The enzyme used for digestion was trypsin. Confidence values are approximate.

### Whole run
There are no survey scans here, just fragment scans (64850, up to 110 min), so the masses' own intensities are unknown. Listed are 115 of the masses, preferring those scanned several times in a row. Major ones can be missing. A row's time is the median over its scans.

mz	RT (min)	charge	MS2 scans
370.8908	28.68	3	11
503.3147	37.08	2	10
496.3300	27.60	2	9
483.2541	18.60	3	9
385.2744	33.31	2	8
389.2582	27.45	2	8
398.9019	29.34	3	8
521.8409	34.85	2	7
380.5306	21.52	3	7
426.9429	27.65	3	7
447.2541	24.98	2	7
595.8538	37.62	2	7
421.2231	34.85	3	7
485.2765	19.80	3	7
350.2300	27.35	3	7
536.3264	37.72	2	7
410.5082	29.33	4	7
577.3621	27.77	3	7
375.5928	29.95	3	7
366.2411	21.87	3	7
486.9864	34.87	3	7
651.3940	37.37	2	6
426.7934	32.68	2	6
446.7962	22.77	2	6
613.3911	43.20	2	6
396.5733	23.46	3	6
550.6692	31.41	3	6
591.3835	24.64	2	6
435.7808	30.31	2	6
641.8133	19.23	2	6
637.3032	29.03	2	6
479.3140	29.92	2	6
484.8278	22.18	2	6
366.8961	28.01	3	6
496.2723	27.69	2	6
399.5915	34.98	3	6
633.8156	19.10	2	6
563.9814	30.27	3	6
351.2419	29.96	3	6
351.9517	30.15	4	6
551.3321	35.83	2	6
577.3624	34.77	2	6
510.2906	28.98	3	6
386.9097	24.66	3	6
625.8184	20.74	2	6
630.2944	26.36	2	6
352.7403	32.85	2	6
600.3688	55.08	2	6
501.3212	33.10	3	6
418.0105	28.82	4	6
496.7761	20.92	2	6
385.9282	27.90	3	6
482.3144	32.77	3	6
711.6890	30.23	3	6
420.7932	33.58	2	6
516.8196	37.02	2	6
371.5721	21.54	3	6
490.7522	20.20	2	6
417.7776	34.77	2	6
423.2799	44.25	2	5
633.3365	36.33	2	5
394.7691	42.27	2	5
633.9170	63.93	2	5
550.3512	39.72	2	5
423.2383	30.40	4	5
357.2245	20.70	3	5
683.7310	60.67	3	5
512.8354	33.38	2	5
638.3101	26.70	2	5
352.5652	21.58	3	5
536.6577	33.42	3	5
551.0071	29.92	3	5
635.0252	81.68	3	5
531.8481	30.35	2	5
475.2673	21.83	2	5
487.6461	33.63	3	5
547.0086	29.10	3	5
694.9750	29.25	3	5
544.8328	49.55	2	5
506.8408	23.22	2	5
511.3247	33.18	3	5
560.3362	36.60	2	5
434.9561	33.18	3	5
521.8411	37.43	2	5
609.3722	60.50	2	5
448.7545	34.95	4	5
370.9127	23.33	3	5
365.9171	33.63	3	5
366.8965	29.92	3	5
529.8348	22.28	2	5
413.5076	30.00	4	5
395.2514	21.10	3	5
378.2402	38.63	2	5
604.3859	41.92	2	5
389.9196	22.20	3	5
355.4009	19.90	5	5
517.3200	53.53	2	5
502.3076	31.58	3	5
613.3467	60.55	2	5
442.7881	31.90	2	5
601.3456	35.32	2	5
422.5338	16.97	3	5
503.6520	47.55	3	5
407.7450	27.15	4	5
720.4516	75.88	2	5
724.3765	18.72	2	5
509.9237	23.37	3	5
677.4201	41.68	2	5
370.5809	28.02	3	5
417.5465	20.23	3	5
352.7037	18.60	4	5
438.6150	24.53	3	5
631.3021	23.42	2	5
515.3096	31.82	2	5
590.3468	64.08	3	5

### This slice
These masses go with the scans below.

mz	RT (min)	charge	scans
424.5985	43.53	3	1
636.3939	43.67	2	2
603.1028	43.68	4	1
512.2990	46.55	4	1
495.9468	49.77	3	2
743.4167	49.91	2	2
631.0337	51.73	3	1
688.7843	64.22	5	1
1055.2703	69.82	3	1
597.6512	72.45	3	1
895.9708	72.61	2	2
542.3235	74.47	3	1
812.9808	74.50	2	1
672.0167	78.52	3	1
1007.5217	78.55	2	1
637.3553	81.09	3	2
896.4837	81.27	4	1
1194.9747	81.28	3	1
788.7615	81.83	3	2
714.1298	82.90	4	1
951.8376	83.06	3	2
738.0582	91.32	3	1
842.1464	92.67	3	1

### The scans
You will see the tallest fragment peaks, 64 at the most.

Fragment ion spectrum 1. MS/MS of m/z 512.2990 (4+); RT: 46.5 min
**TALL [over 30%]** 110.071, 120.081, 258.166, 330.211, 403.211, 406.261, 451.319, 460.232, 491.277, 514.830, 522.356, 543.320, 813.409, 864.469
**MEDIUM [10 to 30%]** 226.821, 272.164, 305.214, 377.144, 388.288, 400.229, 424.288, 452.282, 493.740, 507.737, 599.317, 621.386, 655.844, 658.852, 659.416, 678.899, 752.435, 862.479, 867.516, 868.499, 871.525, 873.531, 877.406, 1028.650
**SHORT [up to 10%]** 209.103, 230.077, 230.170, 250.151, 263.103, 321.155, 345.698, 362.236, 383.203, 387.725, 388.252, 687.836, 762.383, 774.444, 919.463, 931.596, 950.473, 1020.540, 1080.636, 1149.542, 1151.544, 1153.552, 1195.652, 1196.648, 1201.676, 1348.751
Marked peaks:
400.229	y3
931.596	y5
1028.650	y6
514.830	y6^2+
621.386	y8^2+
678.899	y9^2+
752.435	y10^2+
406.261	b1
543.320	b2
272.164	b2^2+
345.698	b3^2+
403.211	b4^2+
919.463	b5
460.232	b5^2+
383.203	y3-NH3
599.317	b8-NH3^2+
230.077	int DN
263.103	int FD
377.144	int FDN
110.071	immonium H
120.081	immonium F
305.214	intact tag
Peptide call: (tmtpro)-THFDNVPVK(tmtpro)PQR (0.98)
Likely interfering peptide: (tmtpro)-FM(ox)YDHAK(tmtpro) (3+), giving y1 451.319, y2 522.356, y3 659.416, b3 762.383, y4 774.444, b4 877.406

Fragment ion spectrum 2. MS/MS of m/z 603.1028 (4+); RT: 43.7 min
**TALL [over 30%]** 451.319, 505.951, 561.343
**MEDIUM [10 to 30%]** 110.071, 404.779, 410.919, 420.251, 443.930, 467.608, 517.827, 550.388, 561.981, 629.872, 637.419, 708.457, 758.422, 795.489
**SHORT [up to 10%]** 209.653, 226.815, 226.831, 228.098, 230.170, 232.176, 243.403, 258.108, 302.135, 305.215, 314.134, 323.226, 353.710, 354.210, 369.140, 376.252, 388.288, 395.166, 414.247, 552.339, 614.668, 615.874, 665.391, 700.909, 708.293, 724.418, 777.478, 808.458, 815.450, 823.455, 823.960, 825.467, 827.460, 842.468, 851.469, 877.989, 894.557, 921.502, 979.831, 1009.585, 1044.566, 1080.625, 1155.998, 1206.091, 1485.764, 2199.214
Marked peaks:
451.319	y1
550.388	y2
637.419	y3
708.457	y4
795.489	y5
894.557	y6
1009.585	y7
1080.625	y8
376.252	b1
404.779	b2^2+
517.827	b4^2+
561.343	b5^2+
629.872	b6^2+
420.251	b6^3+
665.391	b7^2+
443.930	b7^3+
700.909	b8^2+
467.608	b8^3+
758.422	b9^2+
505.951	b9^3+
851.469	b11^2+
777.478	y5-H2O
552.339	b5-H2O^2+
842.468	b11-H2O^2+
877.989	b12-H2O^2+
921.502	b13-H2O^2+
258.108	int AAD
302.135	int DVS
314.134	int PES
395.166	int HAAD
110.071	immonium H
305.215	intact tag
Peptide call: (tmtpro)-AK(tmtpro)PESHAADVSASVK(tmtpro) (0.99)

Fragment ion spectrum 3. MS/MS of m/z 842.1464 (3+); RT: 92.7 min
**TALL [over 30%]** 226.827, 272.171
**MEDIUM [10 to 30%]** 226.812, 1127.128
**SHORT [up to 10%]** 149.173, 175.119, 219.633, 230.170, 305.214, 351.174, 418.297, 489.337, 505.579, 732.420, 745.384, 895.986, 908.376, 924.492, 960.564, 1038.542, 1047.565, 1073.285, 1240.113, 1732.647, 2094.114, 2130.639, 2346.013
Marked peaks:
175.119	y1
272.171	y2
418.297	b1
489.337	b2
732.420	b4
1047.565	b7
960.564	b12^2+
1127.128	b15^2+
305.214	intact tag
Peptide call: (tmtpro)-LAQDTVDVLLK(tmtpro)DFADPR (0.90)

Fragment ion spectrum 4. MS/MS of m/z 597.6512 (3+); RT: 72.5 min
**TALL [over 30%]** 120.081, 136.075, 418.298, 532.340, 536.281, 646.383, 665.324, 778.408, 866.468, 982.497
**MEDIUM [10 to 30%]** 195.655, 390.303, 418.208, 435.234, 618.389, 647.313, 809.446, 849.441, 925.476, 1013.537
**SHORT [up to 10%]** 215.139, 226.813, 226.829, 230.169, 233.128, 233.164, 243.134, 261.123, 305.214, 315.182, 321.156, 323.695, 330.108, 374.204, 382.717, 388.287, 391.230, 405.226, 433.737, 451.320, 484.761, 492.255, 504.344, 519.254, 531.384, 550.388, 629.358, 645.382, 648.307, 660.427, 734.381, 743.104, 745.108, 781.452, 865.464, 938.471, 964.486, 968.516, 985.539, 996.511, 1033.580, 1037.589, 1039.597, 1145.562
Marked peaks:
435.234	y3
536.281	y4
665.324	y5
778.408	y6
925.476	y7
982.497	y8
1145.562	y9
418.298	b1
532.340	b2
646.383	b3
809.446	b4
866.468	b5
1013.537	b6
321.156	y2-NH3
418.208	y3-NH3
519.254	y4-NH3
647.313	y5-H2O
964.486	y8-H2O
629.358	b3-NH3
849.441	b5-NH3
996.511	b6-NH3
390.303	a1
504.344	a2
618.389	a3
781.452	a4
985.539	a6
215.139	int IE-CO
233.128	int PY-CO
243.134	int IE
261.123	int PY
120.081	immonium F
136.075	immonium Y
305.214	intact tag
Peptide call: (tmtpro)-INNYGFIETPYR (0.99)

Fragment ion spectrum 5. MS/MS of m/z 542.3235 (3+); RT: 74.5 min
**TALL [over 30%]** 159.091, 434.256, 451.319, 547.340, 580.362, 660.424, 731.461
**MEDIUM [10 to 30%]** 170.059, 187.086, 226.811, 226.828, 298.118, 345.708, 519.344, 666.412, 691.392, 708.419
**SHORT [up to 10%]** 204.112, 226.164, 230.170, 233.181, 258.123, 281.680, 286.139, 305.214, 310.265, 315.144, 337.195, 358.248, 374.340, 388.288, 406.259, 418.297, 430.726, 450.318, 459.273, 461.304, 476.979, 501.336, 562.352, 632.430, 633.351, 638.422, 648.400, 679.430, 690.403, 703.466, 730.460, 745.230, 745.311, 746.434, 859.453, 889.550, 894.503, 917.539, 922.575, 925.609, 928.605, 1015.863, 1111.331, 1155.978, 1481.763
Marked peaks:
451.319	y1
226.164	y1^2+
580.362	y2
708.419	y3
894.503	y4
434.256	b1
547.340	b2
660.424	b3
731.461	b4
917.539	b5
562.352	y2-H2O
281.680	y2-H2O^2+
690.403	y3-H2O
691.392	y3-NH3
345.708	y3-H2O^2+
406.259	a1
519.344	a2
632.430	a3
703.466	a4
889.550	a5
258.123	int AW
315.144	int WQ
159.091	immonium W
305.214	intact tag
Peptide call: (tmtpro)-ELLAWQEK(tmtpro) (0.99)

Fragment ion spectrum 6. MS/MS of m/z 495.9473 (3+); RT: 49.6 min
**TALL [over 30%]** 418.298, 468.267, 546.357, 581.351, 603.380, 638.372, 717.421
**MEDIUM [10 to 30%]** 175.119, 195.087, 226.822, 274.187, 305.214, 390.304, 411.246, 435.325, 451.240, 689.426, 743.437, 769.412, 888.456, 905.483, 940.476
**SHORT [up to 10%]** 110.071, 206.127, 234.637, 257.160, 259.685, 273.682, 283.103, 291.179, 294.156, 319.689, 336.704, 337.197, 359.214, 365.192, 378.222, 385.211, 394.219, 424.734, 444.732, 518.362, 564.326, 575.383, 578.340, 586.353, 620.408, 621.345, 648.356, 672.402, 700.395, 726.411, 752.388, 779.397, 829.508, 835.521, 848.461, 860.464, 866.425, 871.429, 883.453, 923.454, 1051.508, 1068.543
Marked peaks:
175.119	y1
274.187	y2
411.246	y3
206.127	y3^2+
468.267	y4
234.637	y4^2+
581.351	y5
291.179	y5^2+
638.372	y6
319.689	y6^2+
769.412	y7
385.211	y7^2+
883.453	y8
940.476	y9
1068.543	y10
418.298	b1
546.357	b2
603.380	b3
717.421	b4
848.461	b5
905.483	b6
257.160	y2-NH3
394.219	y3-NH3
451.240	y4-NH3
564.326	y5-NH3
621.345	y6-NH3
752.388	y7-NH3
866.425	y8-NH3
923.454	y9-NH3
1051.508	y10-NH3
586.353	b3-NH3
700.395	b4-NH3
888.456	b6-NH3
390.304	a1
518.362	a2
575.383	a3
689.426	a4
195.087	int GH
294.156	int GHV
365.192	int GIGH
110.071	immonium H
305.214	intact tag
Peptide call: (tmtpro)-LQGNMGIGHVR (0.99)

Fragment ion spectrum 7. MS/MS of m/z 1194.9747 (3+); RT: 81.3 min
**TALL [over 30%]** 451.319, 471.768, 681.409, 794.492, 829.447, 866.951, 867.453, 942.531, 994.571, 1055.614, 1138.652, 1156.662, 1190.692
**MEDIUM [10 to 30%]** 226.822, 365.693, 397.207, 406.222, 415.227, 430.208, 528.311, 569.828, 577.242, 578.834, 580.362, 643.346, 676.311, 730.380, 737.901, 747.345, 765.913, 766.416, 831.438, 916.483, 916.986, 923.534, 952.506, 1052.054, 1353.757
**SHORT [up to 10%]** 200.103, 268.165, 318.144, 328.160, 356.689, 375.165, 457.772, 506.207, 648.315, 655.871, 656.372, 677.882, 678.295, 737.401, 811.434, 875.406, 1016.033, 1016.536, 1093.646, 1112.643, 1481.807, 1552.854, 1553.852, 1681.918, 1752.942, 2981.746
Marked peaks:
451.319	y1
580.362	y2
681.409	y3
794.492	y4
923.534	y5
994.571	y6
1093.646	y7
1190.692	y8
1353.757	y9
1481.807	y10
1552.854	y11
643.346	b3
730.380	b4
365.693	b4^2+
829.447	b5
415.227	b5^2+
942.531	b6
471.768	b6^2+
1055.614	b7
528.311	b7^2+
1156.662	b8
578.834	b8^2+
655.871	b10^2+
737.401	b11^2+
765.913	b12^2+
831.438	b13^2+
866.951	b14^2+
916.483	b15^2+
1016.033	b17^2+
356.689	b4-H2O^2+
811.434	b5-H2O
406.222	b5-H2O^2+
1138.652	b8-H2O
569.828	b8-H2O^2+
200.103	int AQ
268.165	int PVA
318.144	int PGY
328.160	int QAQ
375.165	int PGYG
397.207	int PVAE
506.207	int PGYGM
577.242	int PGYGMA
656.372	b10^2+ isotope
737.901	b11^2+ isotope
766.416	b12^2+ isotope
867.453	b14^2+ isotope
916.986	b15^2+ isotope
1016.536	b17^2+ isotope
1553.852	y11 isotope
Peptide call: (tmtpro)-NSHSVIITPGYGMAVAQAQYPVAEITEK(tmtpro) (0.99)

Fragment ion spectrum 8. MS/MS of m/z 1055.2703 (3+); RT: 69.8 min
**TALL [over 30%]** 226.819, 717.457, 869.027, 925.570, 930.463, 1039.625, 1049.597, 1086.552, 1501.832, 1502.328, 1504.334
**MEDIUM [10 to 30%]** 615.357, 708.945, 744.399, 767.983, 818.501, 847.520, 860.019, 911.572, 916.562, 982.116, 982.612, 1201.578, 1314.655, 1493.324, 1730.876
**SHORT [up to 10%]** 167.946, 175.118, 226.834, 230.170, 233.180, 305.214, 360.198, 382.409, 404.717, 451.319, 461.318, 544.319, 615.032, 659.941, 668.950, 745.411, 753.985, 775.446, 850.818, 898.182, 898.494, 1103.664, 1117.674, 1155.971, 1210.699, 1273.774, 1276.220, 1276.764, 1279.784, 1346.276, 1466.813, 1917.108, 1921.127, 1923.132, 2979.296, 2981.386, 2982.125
Marked peaks:
175.118	y1
360.198	y3
544.319	y5
615.357	y6
744.399	y7
930.463	y9
1086.552	y11
1201.578	y12
1314.655	y13
1730.876	y17
461.318	b1
659.941	b6^2+
717.457	b7^2+
767.983	b8^2+
818.501	b9^2+
869.027	b10^2+
925.570	b11^2+
982.116	b12^2+
1039.625	b13^2+
1117.674	b15^2+
1210.699	b17^2+
708.945	b7-NH3^2+
860.019	b10-H2O^2+
916.562	b11-H2O^2+
1049.597	parent-NH3^3+
305.214	intact tag
982.612	b12^2+ isotope
Peptide call: (tmtpro)-RVVINK(tmtpro)DTTTIIDGVGEEAAIQGR (0.99)

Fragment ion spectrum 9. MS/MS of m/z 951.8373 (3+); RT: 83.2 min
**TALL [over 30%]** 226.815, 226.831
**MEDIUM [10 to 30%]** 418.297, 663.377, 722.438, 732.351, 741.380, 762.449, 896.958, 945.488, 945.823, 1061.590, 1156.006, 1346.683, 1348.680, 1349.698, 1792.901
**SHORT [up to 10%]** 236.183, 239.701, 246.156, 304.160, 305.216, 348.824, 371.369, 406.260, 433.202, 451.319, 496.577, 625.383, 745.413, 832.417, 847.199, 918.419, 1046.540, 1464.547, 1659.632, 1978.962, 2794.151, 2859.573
Marked peaks:
304.160	y2
433.202	y3
732.351	y6
918.419	y8
741.380	y10^2+
1792.901	y13
896.958	y13^2+
1978.962	y15
1046.540	y16^2+
418.297	b1
663.377	b3
762.449	b4
1061.590	b7
745.413	b4-NH3
945.823	parent-H2O^3+
Peptide call: (tmtpro)-IMNVLGEPVDMK(tmtpro)GEIGEEER (0.99)

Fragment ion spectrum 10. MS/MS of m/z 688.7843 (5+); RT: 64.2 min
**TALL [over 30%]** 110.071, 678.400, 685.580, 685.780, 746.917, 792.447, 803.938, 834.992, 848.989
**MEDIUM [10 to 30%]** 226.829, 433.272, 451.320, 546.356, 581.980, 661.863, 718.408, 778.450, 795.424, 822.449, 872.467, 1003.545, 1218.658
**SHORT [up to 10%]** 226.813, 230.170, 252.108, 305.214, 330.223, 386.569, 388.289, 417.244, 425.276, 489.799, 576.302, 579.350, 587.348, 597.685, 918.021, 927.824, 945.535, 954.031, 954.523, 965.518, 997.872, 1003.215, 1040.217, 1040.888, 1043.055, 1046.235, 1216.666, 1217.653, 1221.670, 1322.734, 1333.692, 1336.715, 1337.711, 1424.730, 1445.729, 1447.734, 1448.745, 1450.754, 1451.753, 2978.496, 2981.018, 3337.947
Marked peaks:
417.244	y3
425.276	y4^2+
489.799	y5^2+
1221.670	y7
661.863	y8^2+
718.408	y9^2+
746.917	y10^2+
803.938	y11^2+
872.467	y12^2+
581.980	y12^3+
1043.055	y15^2+
927.824	y21^3+
965.518	y22^3+
1003.215	y23^3+
433.272	b1
546.356	b2
579.350	b7^2+
678.400	b9^2+
792.447	b11^2+
848.989	b12^2+
795.424	y11-NH3^2+
252.108	int HN
110.071	immonium H
305.214	intact tag
1003.545	y23^3+ isotope
Peptide call: (tmtpro)-QILENVRPTPMIHNGLTNEEK(tmtpro)IER (0.99)

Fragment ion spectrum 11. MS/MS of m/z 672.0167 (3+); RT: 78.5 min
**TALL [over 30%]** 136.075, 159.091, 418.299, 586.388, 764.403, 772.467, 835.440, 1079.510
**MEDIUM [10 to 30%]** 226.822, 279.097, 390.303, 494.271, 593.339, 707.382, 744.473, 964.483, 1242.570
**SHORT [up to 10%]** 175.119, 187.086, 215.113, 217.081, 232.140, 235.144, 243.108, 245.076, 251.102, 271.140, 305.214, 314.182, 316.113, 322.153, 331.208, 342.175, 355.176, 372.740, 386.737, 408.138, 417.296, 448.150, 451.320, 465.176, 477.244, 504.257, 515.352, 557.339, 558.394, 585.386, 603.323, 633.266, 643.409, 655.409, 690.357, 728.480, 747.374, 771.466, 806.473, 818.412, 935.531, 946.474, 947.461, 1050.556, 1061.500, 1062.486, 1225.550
Marked peaks:
175.119	y1
232.140	y2
331.208	y3
494.271	y4
593.339	y5
707.382	y6
764.403	y7
835.440	y8
964.483	y9
1079.510	y10
1242.570	y11
418.299	b1
515.352	b2
586.388	b3
772.467	b4
935.531	b5
1050.556	b6
215.113	y2-NH3
314.182	y3-NH3
477.244	y4-NH3
690.357	y6-NH3
747.374	y7-NH3
818.412	y8-NH3
946.474	y9-H2O
947.461	y9-NH3
1061.500	y10-H2O
1062.486	y10-NH3
1225.550	y11-NH3
390.303	a1
558.394	a3
744.473	a4
217.081	int DE-CO
243.108	int AGN
245.076	int DE
251.102	int YD-CO
271.140	int GNV
279.097	int YD
316.113	int DEA
342.175	int AGNV
355.176	int PAW
408.138	int YDE
465.176	int WYD
633.266	int PAWYD
136.075	immonium Y
159.091	immonium W
305.214	intact tag
Peptide call: (tmtpro)-IPAWYDEAGNVYVGR (0.99)

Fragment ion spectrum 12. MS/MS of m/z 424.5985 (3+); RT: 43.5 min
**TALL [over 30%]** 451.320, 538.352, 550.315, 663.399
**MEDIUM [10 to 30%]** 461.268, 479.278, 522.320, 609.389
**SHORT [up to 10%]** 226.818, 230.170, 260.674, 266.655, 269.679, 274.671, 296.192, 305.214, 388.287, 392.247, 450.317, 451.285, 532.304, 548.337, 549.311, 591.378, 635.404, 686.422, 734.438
Marked peaks:
451.320	y1
538.352	y2
269.679	y2^2+
609.389	y3
392.247	b1
479.278	b2
550.315	b3
663.399	b4
734.438	b5
260.674	y2-H2O^2+
591.378	y3-H2O
296.192	y3-H2O^2+
461.268	b2-H2O
532.304	b3-H2O
451.285	a2
522.320	a3
635.404	a4
305.214	intact tag
Peptide call: (tmtpro)-SSALASK(tmtpro) (0.99)

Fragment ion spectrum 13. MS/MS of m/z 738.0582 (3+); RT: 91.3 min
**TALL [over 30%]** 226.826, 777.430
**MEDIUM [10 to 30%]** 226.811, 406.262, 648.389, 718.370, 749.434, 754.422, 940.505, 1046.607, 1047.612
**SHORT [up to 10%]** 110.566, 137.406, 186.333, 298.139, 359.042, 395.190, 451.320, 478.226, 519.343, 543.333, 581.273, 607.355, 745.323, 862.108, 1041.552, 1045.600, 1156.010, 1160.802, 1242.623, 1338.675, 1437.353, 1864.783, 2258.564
Marked peaks:
607.355	y5
754.422	y6
940.505	y7
1041.552	y8
1338.675	y11
718.370	y12^2+
406.262	b1
519.343	b2
648.389	b3
777.430	b4
749.434	a4
298.139	int PAE
395.190	int EPPA
Peptide call: (tmtpro)-TLEEPPAETWFFLATR (0.99)

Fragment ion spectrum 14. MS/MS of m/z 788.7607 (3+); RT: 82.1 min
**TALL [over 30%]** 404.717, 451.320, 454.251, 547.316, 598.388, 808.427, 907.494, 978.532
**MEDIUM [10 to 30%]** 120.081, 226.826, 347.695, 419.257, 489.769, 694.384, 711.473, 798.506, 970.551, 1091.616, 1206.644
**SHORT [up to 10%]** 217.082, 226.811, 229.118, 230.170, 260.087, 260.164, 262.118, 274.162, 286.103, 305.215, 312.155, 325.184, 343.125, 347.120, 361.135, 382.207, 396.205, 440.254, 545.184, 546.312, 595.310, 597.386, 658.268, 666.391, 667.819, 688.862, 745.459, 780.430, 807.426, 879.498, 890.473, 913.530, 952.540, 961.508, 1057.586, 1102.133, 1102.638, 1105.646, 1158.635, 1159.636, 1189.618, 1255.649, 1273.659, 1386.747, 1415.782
Marked peaks:
451.320	y1
598.388	y2
711.473	y3
798.506	y4
913.530	y5
970.551	y6
1057.586	y7
1158.635	y8
1273.659	y9
1386.747	y10
419.257	b1
547.316	b2
694.384	b3
808.427	b4
907.494	b5
978.532	b6
1091.616	b7
1206.644	b8
952.540	y6-H2O
1255.649	y9-H2O
890.473	b5-NH3
961.508	b6-NH3
1189.618	b8-NH3
666.391	a3
780.430	a4
879.498	a5
217.082	int DT
229.118	int ID
260.087	int SGD
262.118	int FN
347.120	int SGDS
361.135	int DTSG
120.081	immonium F
305.215	intact tag
1159.636	y8 isotope
Peptide call: (tmtpro)-NQFNVAIDTSGDSLFK(tmtpro) (0.99)

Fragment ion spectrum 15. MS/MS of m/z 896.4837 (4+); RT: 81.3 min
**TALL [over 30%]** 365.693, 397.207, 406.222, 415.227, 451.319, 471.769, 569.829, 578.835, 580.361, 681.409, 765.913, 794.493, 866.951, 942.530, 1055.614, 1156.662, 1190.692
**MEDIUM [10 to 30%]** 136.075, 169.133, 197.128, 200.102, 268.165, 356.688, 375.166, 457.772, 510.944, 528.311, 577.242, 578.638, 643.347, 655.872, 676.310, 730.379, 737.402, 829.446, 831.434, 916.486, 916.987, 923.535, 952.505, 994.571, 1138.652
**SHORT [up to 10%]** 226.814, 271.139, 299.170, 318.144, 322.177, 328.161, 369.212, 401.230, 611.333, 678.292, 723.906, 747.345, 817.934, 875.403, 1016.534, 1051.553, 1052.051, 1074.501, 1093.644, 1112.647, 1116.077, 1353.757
The same neutral mass as scan 7, in a different charge state and at about the same time. The peaks in common include scan 7's y2, y3, y4, y5, y6, y7, y8 and y9.
Marked peaks:
451.319	y1
580.361	y2
681.409	y3
794.493	y4
923.535	y5
994.571	y6
1093.644	y7
1190.692	y8
1353.757	y9
643.347	b3
322.177	b3^2+
730.379	b4
365.693	b4^2+
829.446	b5
415.227	b5^2+
942.530	b6
471.769	b6^2+
1055.614	b7
528.311	b7^2+
1156.662	b8
578.835	b8^2+
655.872	b10^2+
737.402	b11^2+
765.913	b12^2+
831.434	b13^2+
866.951	b14^2+
916.486	b15^2+
1051.553	b18^2+
356.688	b4-H2O^2+
406.222	b5-H2O^2+
1138.652	b8-H2O
569.829	b8-H2O^2+
169.133	int PV-CO
197.128	int PV
200.102	int AQ
268.165	int PVA
271.139	int AQA
299.170	int VAQ
318.144	int PGY
328.161	int QAQ
369.212	int ITPG
375.166	int PGYG
397.207	int PVAE
577.242	int PGYGMA
136.075	immonium Y
916.987	b15^2+ isotope
1052.051	b18^2+ isotope
Peptide call: (tmtpro)-NSHSVIITPGYGMAVAQAQYPVAEITEK(tmtpro) (0.99)

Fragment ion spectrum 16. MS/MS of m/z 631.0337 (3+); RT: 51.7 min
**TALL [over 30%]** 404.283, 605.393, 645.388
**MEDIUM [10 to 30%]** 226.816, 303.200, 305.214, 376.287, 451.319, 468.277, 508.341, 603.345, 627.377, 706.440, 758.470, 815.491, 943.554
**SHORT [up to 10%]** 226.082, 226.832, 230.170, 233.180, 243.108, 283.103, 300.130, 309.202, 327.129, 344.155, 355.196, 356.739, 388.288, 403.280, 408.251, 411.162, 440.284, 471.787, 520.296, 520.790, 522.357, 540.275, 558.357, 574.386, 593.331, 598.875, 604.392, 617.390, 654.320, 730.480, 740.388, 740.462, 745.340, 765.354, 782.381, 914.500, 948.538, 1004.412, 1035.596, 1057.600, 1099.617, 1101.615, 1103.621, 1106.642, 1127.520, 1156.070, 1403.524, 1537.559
Marked peaks:
451.319	y1
508.341	y2
605.393	y3
303.200	y3^2+
706.440	y4
948.538	y6
404.283	b1
558.357	b3
645.388	b4
758.470	b5
815.491	b6
943.554	b7
1057.600	b8
627.377	b4-H2O
740.462	b5-H2O
376.287	a1
617.390	a4
730.480	a5
243.108	int QN
300.130	int GQN
344.155	int NQT
355.196	int PGSI
540.275	int PGSIGQ
305.214	intact tag
Peptide call: (tmtpro)-VPGSIGQNQTPGK(tmtpro) (0.99)

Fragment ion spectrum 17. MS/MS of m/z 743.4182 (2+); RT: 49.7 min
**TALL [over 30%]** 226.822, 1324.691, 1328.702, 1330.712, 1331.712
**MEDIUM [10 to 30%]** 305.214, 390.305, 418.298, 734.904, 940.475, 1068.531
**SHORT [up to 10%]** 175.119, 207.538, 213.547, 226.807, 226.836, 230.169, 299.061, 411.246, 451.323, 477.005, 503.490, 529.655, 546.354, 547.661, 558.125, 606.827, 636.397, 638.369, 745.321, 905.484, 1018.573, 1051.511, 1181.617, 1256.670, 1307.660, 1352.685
The same neutral mass as scan 6, at another charge and at about the same time. Recurring here: that scan's b1, b2, b6, y1, y3, y6, y9 and y10.
Marked peaks:
175.119	y1
411.246	y3
638.369	y6
940.475	y9
1068.531	y10
418.298	b1
546.354	b2
905.484	b6
1018.573	b7
606.827	b9^2+
1051.511	y10-NH3
390.305	a1
734.904	parent-NH3^2+
305.214	intact tag
Peptide call: (tmtpro)-LQGNMGIGHVR (0.99)

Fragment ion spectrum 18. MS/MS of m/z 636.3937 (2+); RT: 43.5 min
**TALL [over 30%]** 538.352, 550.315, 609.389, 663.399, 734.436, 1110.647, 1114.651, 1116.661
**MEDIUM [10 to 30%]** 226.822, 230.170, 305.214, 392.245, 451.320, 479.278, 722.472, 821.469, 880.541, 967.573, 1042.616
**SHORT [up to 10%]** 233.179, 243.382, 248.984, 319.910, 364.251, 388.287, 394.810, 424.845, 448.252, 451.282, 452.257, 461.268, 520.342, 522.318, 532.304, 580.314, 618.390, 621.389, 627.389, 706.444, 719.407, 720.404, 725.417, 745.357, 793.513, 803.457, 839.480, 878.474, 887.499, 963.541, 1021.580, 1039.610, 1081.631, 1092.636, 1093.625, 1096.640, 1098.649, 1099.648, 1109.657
Same neutral mass as scan 12, at another charge and at about the same time. Recurring here: that scan's b1, b2, b3, b4, b5, y1, y2 and y3.
Marked peaks:
451.320	y1
538.352	y2
609.389	y3
722.472	y4
793.513	y5
880.541	y6
392.245	b1
479.278	b2
550.315	b3
663.399	b4
734.436	b5
821.469	b6
520.342	y2-H2O
461.268	b2-H2O
532.304	b3-H2O
803.457	b6-H2O
364.251	a1
451.282	a2
522.318	a3
706.444	a5
627.389	parent-H2O^2+
305.214	intact tag
Peptide call: (tmtpro)-SSALASK(tmtpro) (0.99)

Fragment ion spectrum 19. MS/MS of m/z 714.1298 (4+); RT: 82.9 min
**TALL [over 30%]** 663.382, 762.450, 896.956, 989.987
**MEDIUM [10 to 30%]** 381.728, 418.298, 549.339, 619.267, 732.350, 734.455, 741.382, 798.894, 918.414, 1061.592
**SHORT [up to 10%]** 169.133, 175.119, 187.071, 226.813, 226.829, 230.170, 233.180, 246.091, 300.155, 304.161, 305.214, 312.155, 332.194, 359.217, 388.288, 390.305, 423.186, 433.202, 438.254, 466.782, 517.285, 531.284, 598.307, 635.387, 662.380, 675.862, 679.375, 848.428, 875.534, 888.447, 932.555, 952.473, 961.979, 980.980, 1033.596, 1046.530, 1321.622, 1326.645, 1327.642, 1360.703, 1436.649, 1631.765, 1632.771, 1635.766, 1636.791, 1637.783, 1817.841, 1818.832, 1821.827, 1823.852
Same neutral mass as scan 9, in a different charge state and at about the same time. The peaks in common include scan 9's b7, y2, y3, y6, y8, y10^2+, y13^2+ and y16^2+.
Marked peaks:
175.119	y1
304.161	y2
433.202	y3
619.267	y5
732.350	y6
918.414	y8
675.862	y9^2+
741.382	y10^2+
798.894	y11^2+
848.428	y12^2+
896.956	y13^2+
598.307	y13^3+
989.987	y15^2+
1046.530	y16^2+
418.298	b1
549.339	b2
663.382	b3
762.450	b4
875.534	b5
932.555	b6
1061.592	b7
888.447	y13-NH3^2+
952.473	y14-H2O^2+
980.980	y15-H2O^2+
390.305	a1
635.387	a3
734.455	a4
1033.596	a7
187.071	int GE
246.091	int MN
300.155	int LGE
312.155	int PVD
679.375	int DMK(tmtpro)
305.214	intact tag
Peptide call: (tmtpro)-IMNVLGEPVDMK(tmtpro)GEIGEEER (0.99)

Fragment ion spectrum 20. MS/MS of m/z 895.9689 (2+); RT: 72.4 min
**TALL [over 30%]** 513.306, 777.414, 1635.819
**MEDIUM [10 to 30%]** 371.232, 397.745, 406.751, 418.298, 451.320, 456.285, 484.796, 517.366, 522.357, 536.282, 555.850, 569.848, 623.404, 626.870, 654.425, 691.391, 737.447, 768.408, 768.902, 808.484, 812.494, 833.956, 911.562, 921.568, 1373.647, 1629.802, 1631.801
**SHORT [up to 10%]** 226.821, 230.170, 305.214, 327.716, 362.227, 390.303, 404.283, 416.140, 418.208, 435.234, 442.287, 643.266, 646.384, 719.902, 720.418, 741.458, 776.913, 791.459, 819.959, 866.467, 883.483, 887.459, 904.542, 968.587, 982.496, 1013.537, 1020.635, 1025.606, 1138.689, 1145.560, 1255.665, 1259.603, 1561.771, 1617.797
Same neutral mass as scan 4, in a different charge state and at about the same time. Recurring here: scan 4's b1, b3, b5, b6, y3, y4, y8 and y9.
Marked peaks:
435.234	y3
536.282	y4
982.496	y8
1145.560	y9
1259.603	y10
1373.647	y11
418.298	b1
646.384	b3
866.467	b5
1013.537	b6
1255.665	b8
418.208	y3-NH3
390.303	a1
887.459	parent-NH3^2+
305.214	intact tag
Peptide call: (tmtpro)-INNYGFIETPYR (0.90)
Likely interfering peptide: (tmtpro)-VIHSAVGGINEGDIVLANTAK(tmtpro) (3+), giving y1 451.320, b2 517.366, y2 522.357, y3 623.404, b3 654.425, y4 737.447, b4 741.458, y5 808.484, b5 812.494, b6 911.562, y6 921.568, b7 968.587, y7 1020.635, b8 1025.606, b9 1138.689

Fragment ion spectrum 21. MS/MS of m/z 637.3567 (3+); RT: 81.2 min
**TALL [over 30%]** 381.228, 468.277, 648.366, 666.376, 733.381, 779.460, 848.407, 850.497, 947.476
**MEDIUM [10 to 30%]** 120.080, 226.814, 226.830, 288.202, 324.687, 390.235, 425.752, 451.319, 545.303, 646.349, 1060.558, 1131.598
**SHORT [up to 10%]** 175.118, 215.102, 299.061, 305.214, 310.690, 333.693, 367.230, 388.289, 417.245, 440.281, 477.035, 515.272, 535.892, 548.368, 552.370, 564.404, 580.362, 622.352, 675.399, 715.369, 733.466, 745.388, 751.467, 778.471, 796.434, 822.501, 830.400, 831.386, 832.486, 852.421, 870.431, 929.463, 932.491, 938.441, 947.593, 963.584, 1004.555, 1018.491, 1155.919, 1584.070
Marked peaks:
175.118	y1
288.202	y2
417.245	y3
545.303	y4
646.349	y5
733.381	y6
848.407	y7
947.476	y8
1060.558	y9
1131.598	y10
468.277	b1
666.376	b3
779.460	b4
850.497	b5
963.584	b6
715.369	y6-H2O
830.400	y7-H2O
831.386	y7-NH3
929.463	y8-H2O
648.366	b3-H2O
832.486	b5-H2O
440.281	a1
751.467	a4
822.501	a5
215.102	int VD
305.214	intact tag
Peptide call: (tmtpro)-YPTLALVDSTQELR (0.99)

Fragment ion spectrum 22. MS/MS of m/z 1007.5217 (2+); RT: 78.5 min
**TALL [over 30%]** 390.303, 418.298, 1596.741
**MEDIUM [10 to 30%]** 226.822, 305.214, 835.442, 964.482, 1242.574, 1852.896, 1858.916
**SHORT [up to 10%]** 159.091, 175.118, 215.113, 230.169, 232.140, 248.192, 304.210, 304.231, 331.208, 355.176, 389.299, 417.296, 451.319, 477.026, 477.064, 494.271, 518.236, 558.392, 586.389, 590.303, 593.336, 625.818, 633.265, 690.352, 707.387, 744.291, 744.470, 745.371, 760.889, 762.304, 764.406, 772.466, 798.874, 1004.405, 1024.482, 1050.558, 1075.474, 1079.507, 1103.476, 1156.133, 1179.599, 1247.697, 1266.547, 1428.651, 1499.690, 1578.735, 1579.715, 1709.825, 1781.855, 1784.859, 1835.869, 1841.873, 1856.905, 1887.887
Same neutral mass as scan 11, in a different charge state and at about the same time. Shared peaks include that scan's y4, y5, y6, y7, y8, y9, y10 and y11.
Marked peaks:
175.118	y1
232.140	y2
331.208	y3
494.271	y4
593.336	y5
707.387	y6
764.406	y7
835.442	y8
964.482	y9
1079.507	y10
1242.574	y11
1428.651	y12
1499.690	y13
1596.741	y14
798.874	y14^2+
418.298	b1
586.389	b3
772.466	b4
1050.558	b6
1179.599	b7
215.113	y2-NH3
690.352	y6-NH3
1578.735	y14-H2O
1579.715	y14-NH3
390.303	a1
558.392	a3
744.470	a4
355.176	int PAW
518.236	int PAWY
633.265	int PAWYD
762.304	int PAWYDE
159.091	immonium W
305.214	intact tag
Peptide call: (tmtpro)-IPAWYDEAGNVYVGR (0.99)

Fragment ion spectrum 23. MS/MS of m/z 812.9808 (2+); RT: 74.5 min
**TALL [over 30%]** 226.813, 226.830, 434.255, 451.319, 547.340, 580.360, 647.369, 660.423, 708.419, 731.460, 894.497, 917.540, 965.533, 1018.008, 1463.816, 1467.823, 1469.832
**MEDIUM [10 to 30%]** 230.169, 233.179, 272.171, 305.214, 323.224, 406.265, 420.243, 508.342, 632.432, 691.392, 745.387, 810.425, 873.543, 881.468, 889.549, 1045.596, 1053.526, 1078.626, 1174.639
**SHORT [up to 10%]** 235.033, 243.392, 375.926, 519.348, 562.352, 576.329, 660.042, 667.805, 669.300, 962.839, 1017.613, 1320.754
The same neutral mass as scan 5, at another charge and at about the same time. Shared peaks include that scan's b2, b3, b4, b5, y1, y2, y3 and y4.
Marked peaks:
451.319	y1
580.360	y2
708.419	y3
894.497	y4
965.533	y5
1078.626	y6
434.255	b1
547.340	b2
660.423	b3
731.460	b4
917.540	b5
1045.596	b6
1174.639	b7
562.352	y2-H2O
691.392	y3-NH3
406.265	a1
519.348	a2
632.432	a3
889.549	a5
305.214	intact tag
Peptide call: (tmtpro)-ELLAWQEK(tmtpro) (0.99)

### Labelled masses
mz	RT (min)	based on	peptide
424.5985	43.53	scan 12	(tmtpro)-SSALASK(tmtpro)
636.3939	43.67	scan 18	(tmtpro)-SSALASK(tmtpro)
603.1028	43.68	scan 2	(tmtpro)-AK(tmtpro)PESHAADVSASVK(tmtpro)
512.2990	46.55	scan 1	(tmtpro)-THFDNVPVK(tmtpro)PQR
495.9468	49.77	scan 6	(tmtpro)-LQGNMGIGHVR
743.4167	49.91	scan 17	(tmtpro)-LQGNMGIGHVR
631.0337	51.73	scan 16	(tmtpro)-VPGSIGQNQTPGK(tmtpro)
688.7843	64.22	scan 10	(tmtpro)-QILENVRPTPMIHNGLTNEEK(tmtpro)IER
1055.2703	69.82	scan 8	(tmtpro)-RVVINK(tmtpro)DTTTIIDGVGEEAAIQGR
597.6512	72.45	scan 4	(tmtpro)-INNYGFIETPYR
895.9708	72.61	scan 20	(tmtpro)-INNYGFIETPYR
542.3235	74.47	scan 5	(tmtpro)-ELLAWQEK(tmtpro)
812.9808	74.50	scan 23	(tmtpro)-ELLAWQEK(tmtpro)
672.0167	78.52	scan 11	(tmtpro)-IPAWYDEAGNVYVGR
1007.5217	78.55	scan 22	(tmtpro)-IPAWYDEAGNVYVGR
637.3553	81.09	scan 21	(tmtpro)-YPTLALVDSTQELR
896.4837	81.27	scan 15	(tmtpro)-NSHSVIITPGYGMAVAQAQYPVAEITEK(tmtpro)
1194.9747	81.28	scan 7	(tmtpro)-NSHSVIITPGYGMAVAQAQYPVAEITEK(tmtpro)
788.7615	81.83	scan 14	(tmtpro)-NQFNVAIDTSGDSLFK(tmtpro)
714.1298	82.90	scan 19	(tmtpro)-IMNVLGEPVDMK(tmtpro)GEIGEEER
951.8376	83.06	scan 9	(tmtpro)-IMNVLGEPVDMK(tmtpro)GEIGEEER
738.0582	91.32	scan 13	(tmtpro)-TLEEPPAETWFFLATR
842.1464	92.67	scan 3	(tmtpro)-LAQDTVDVLLK(tmtpro)DFADPR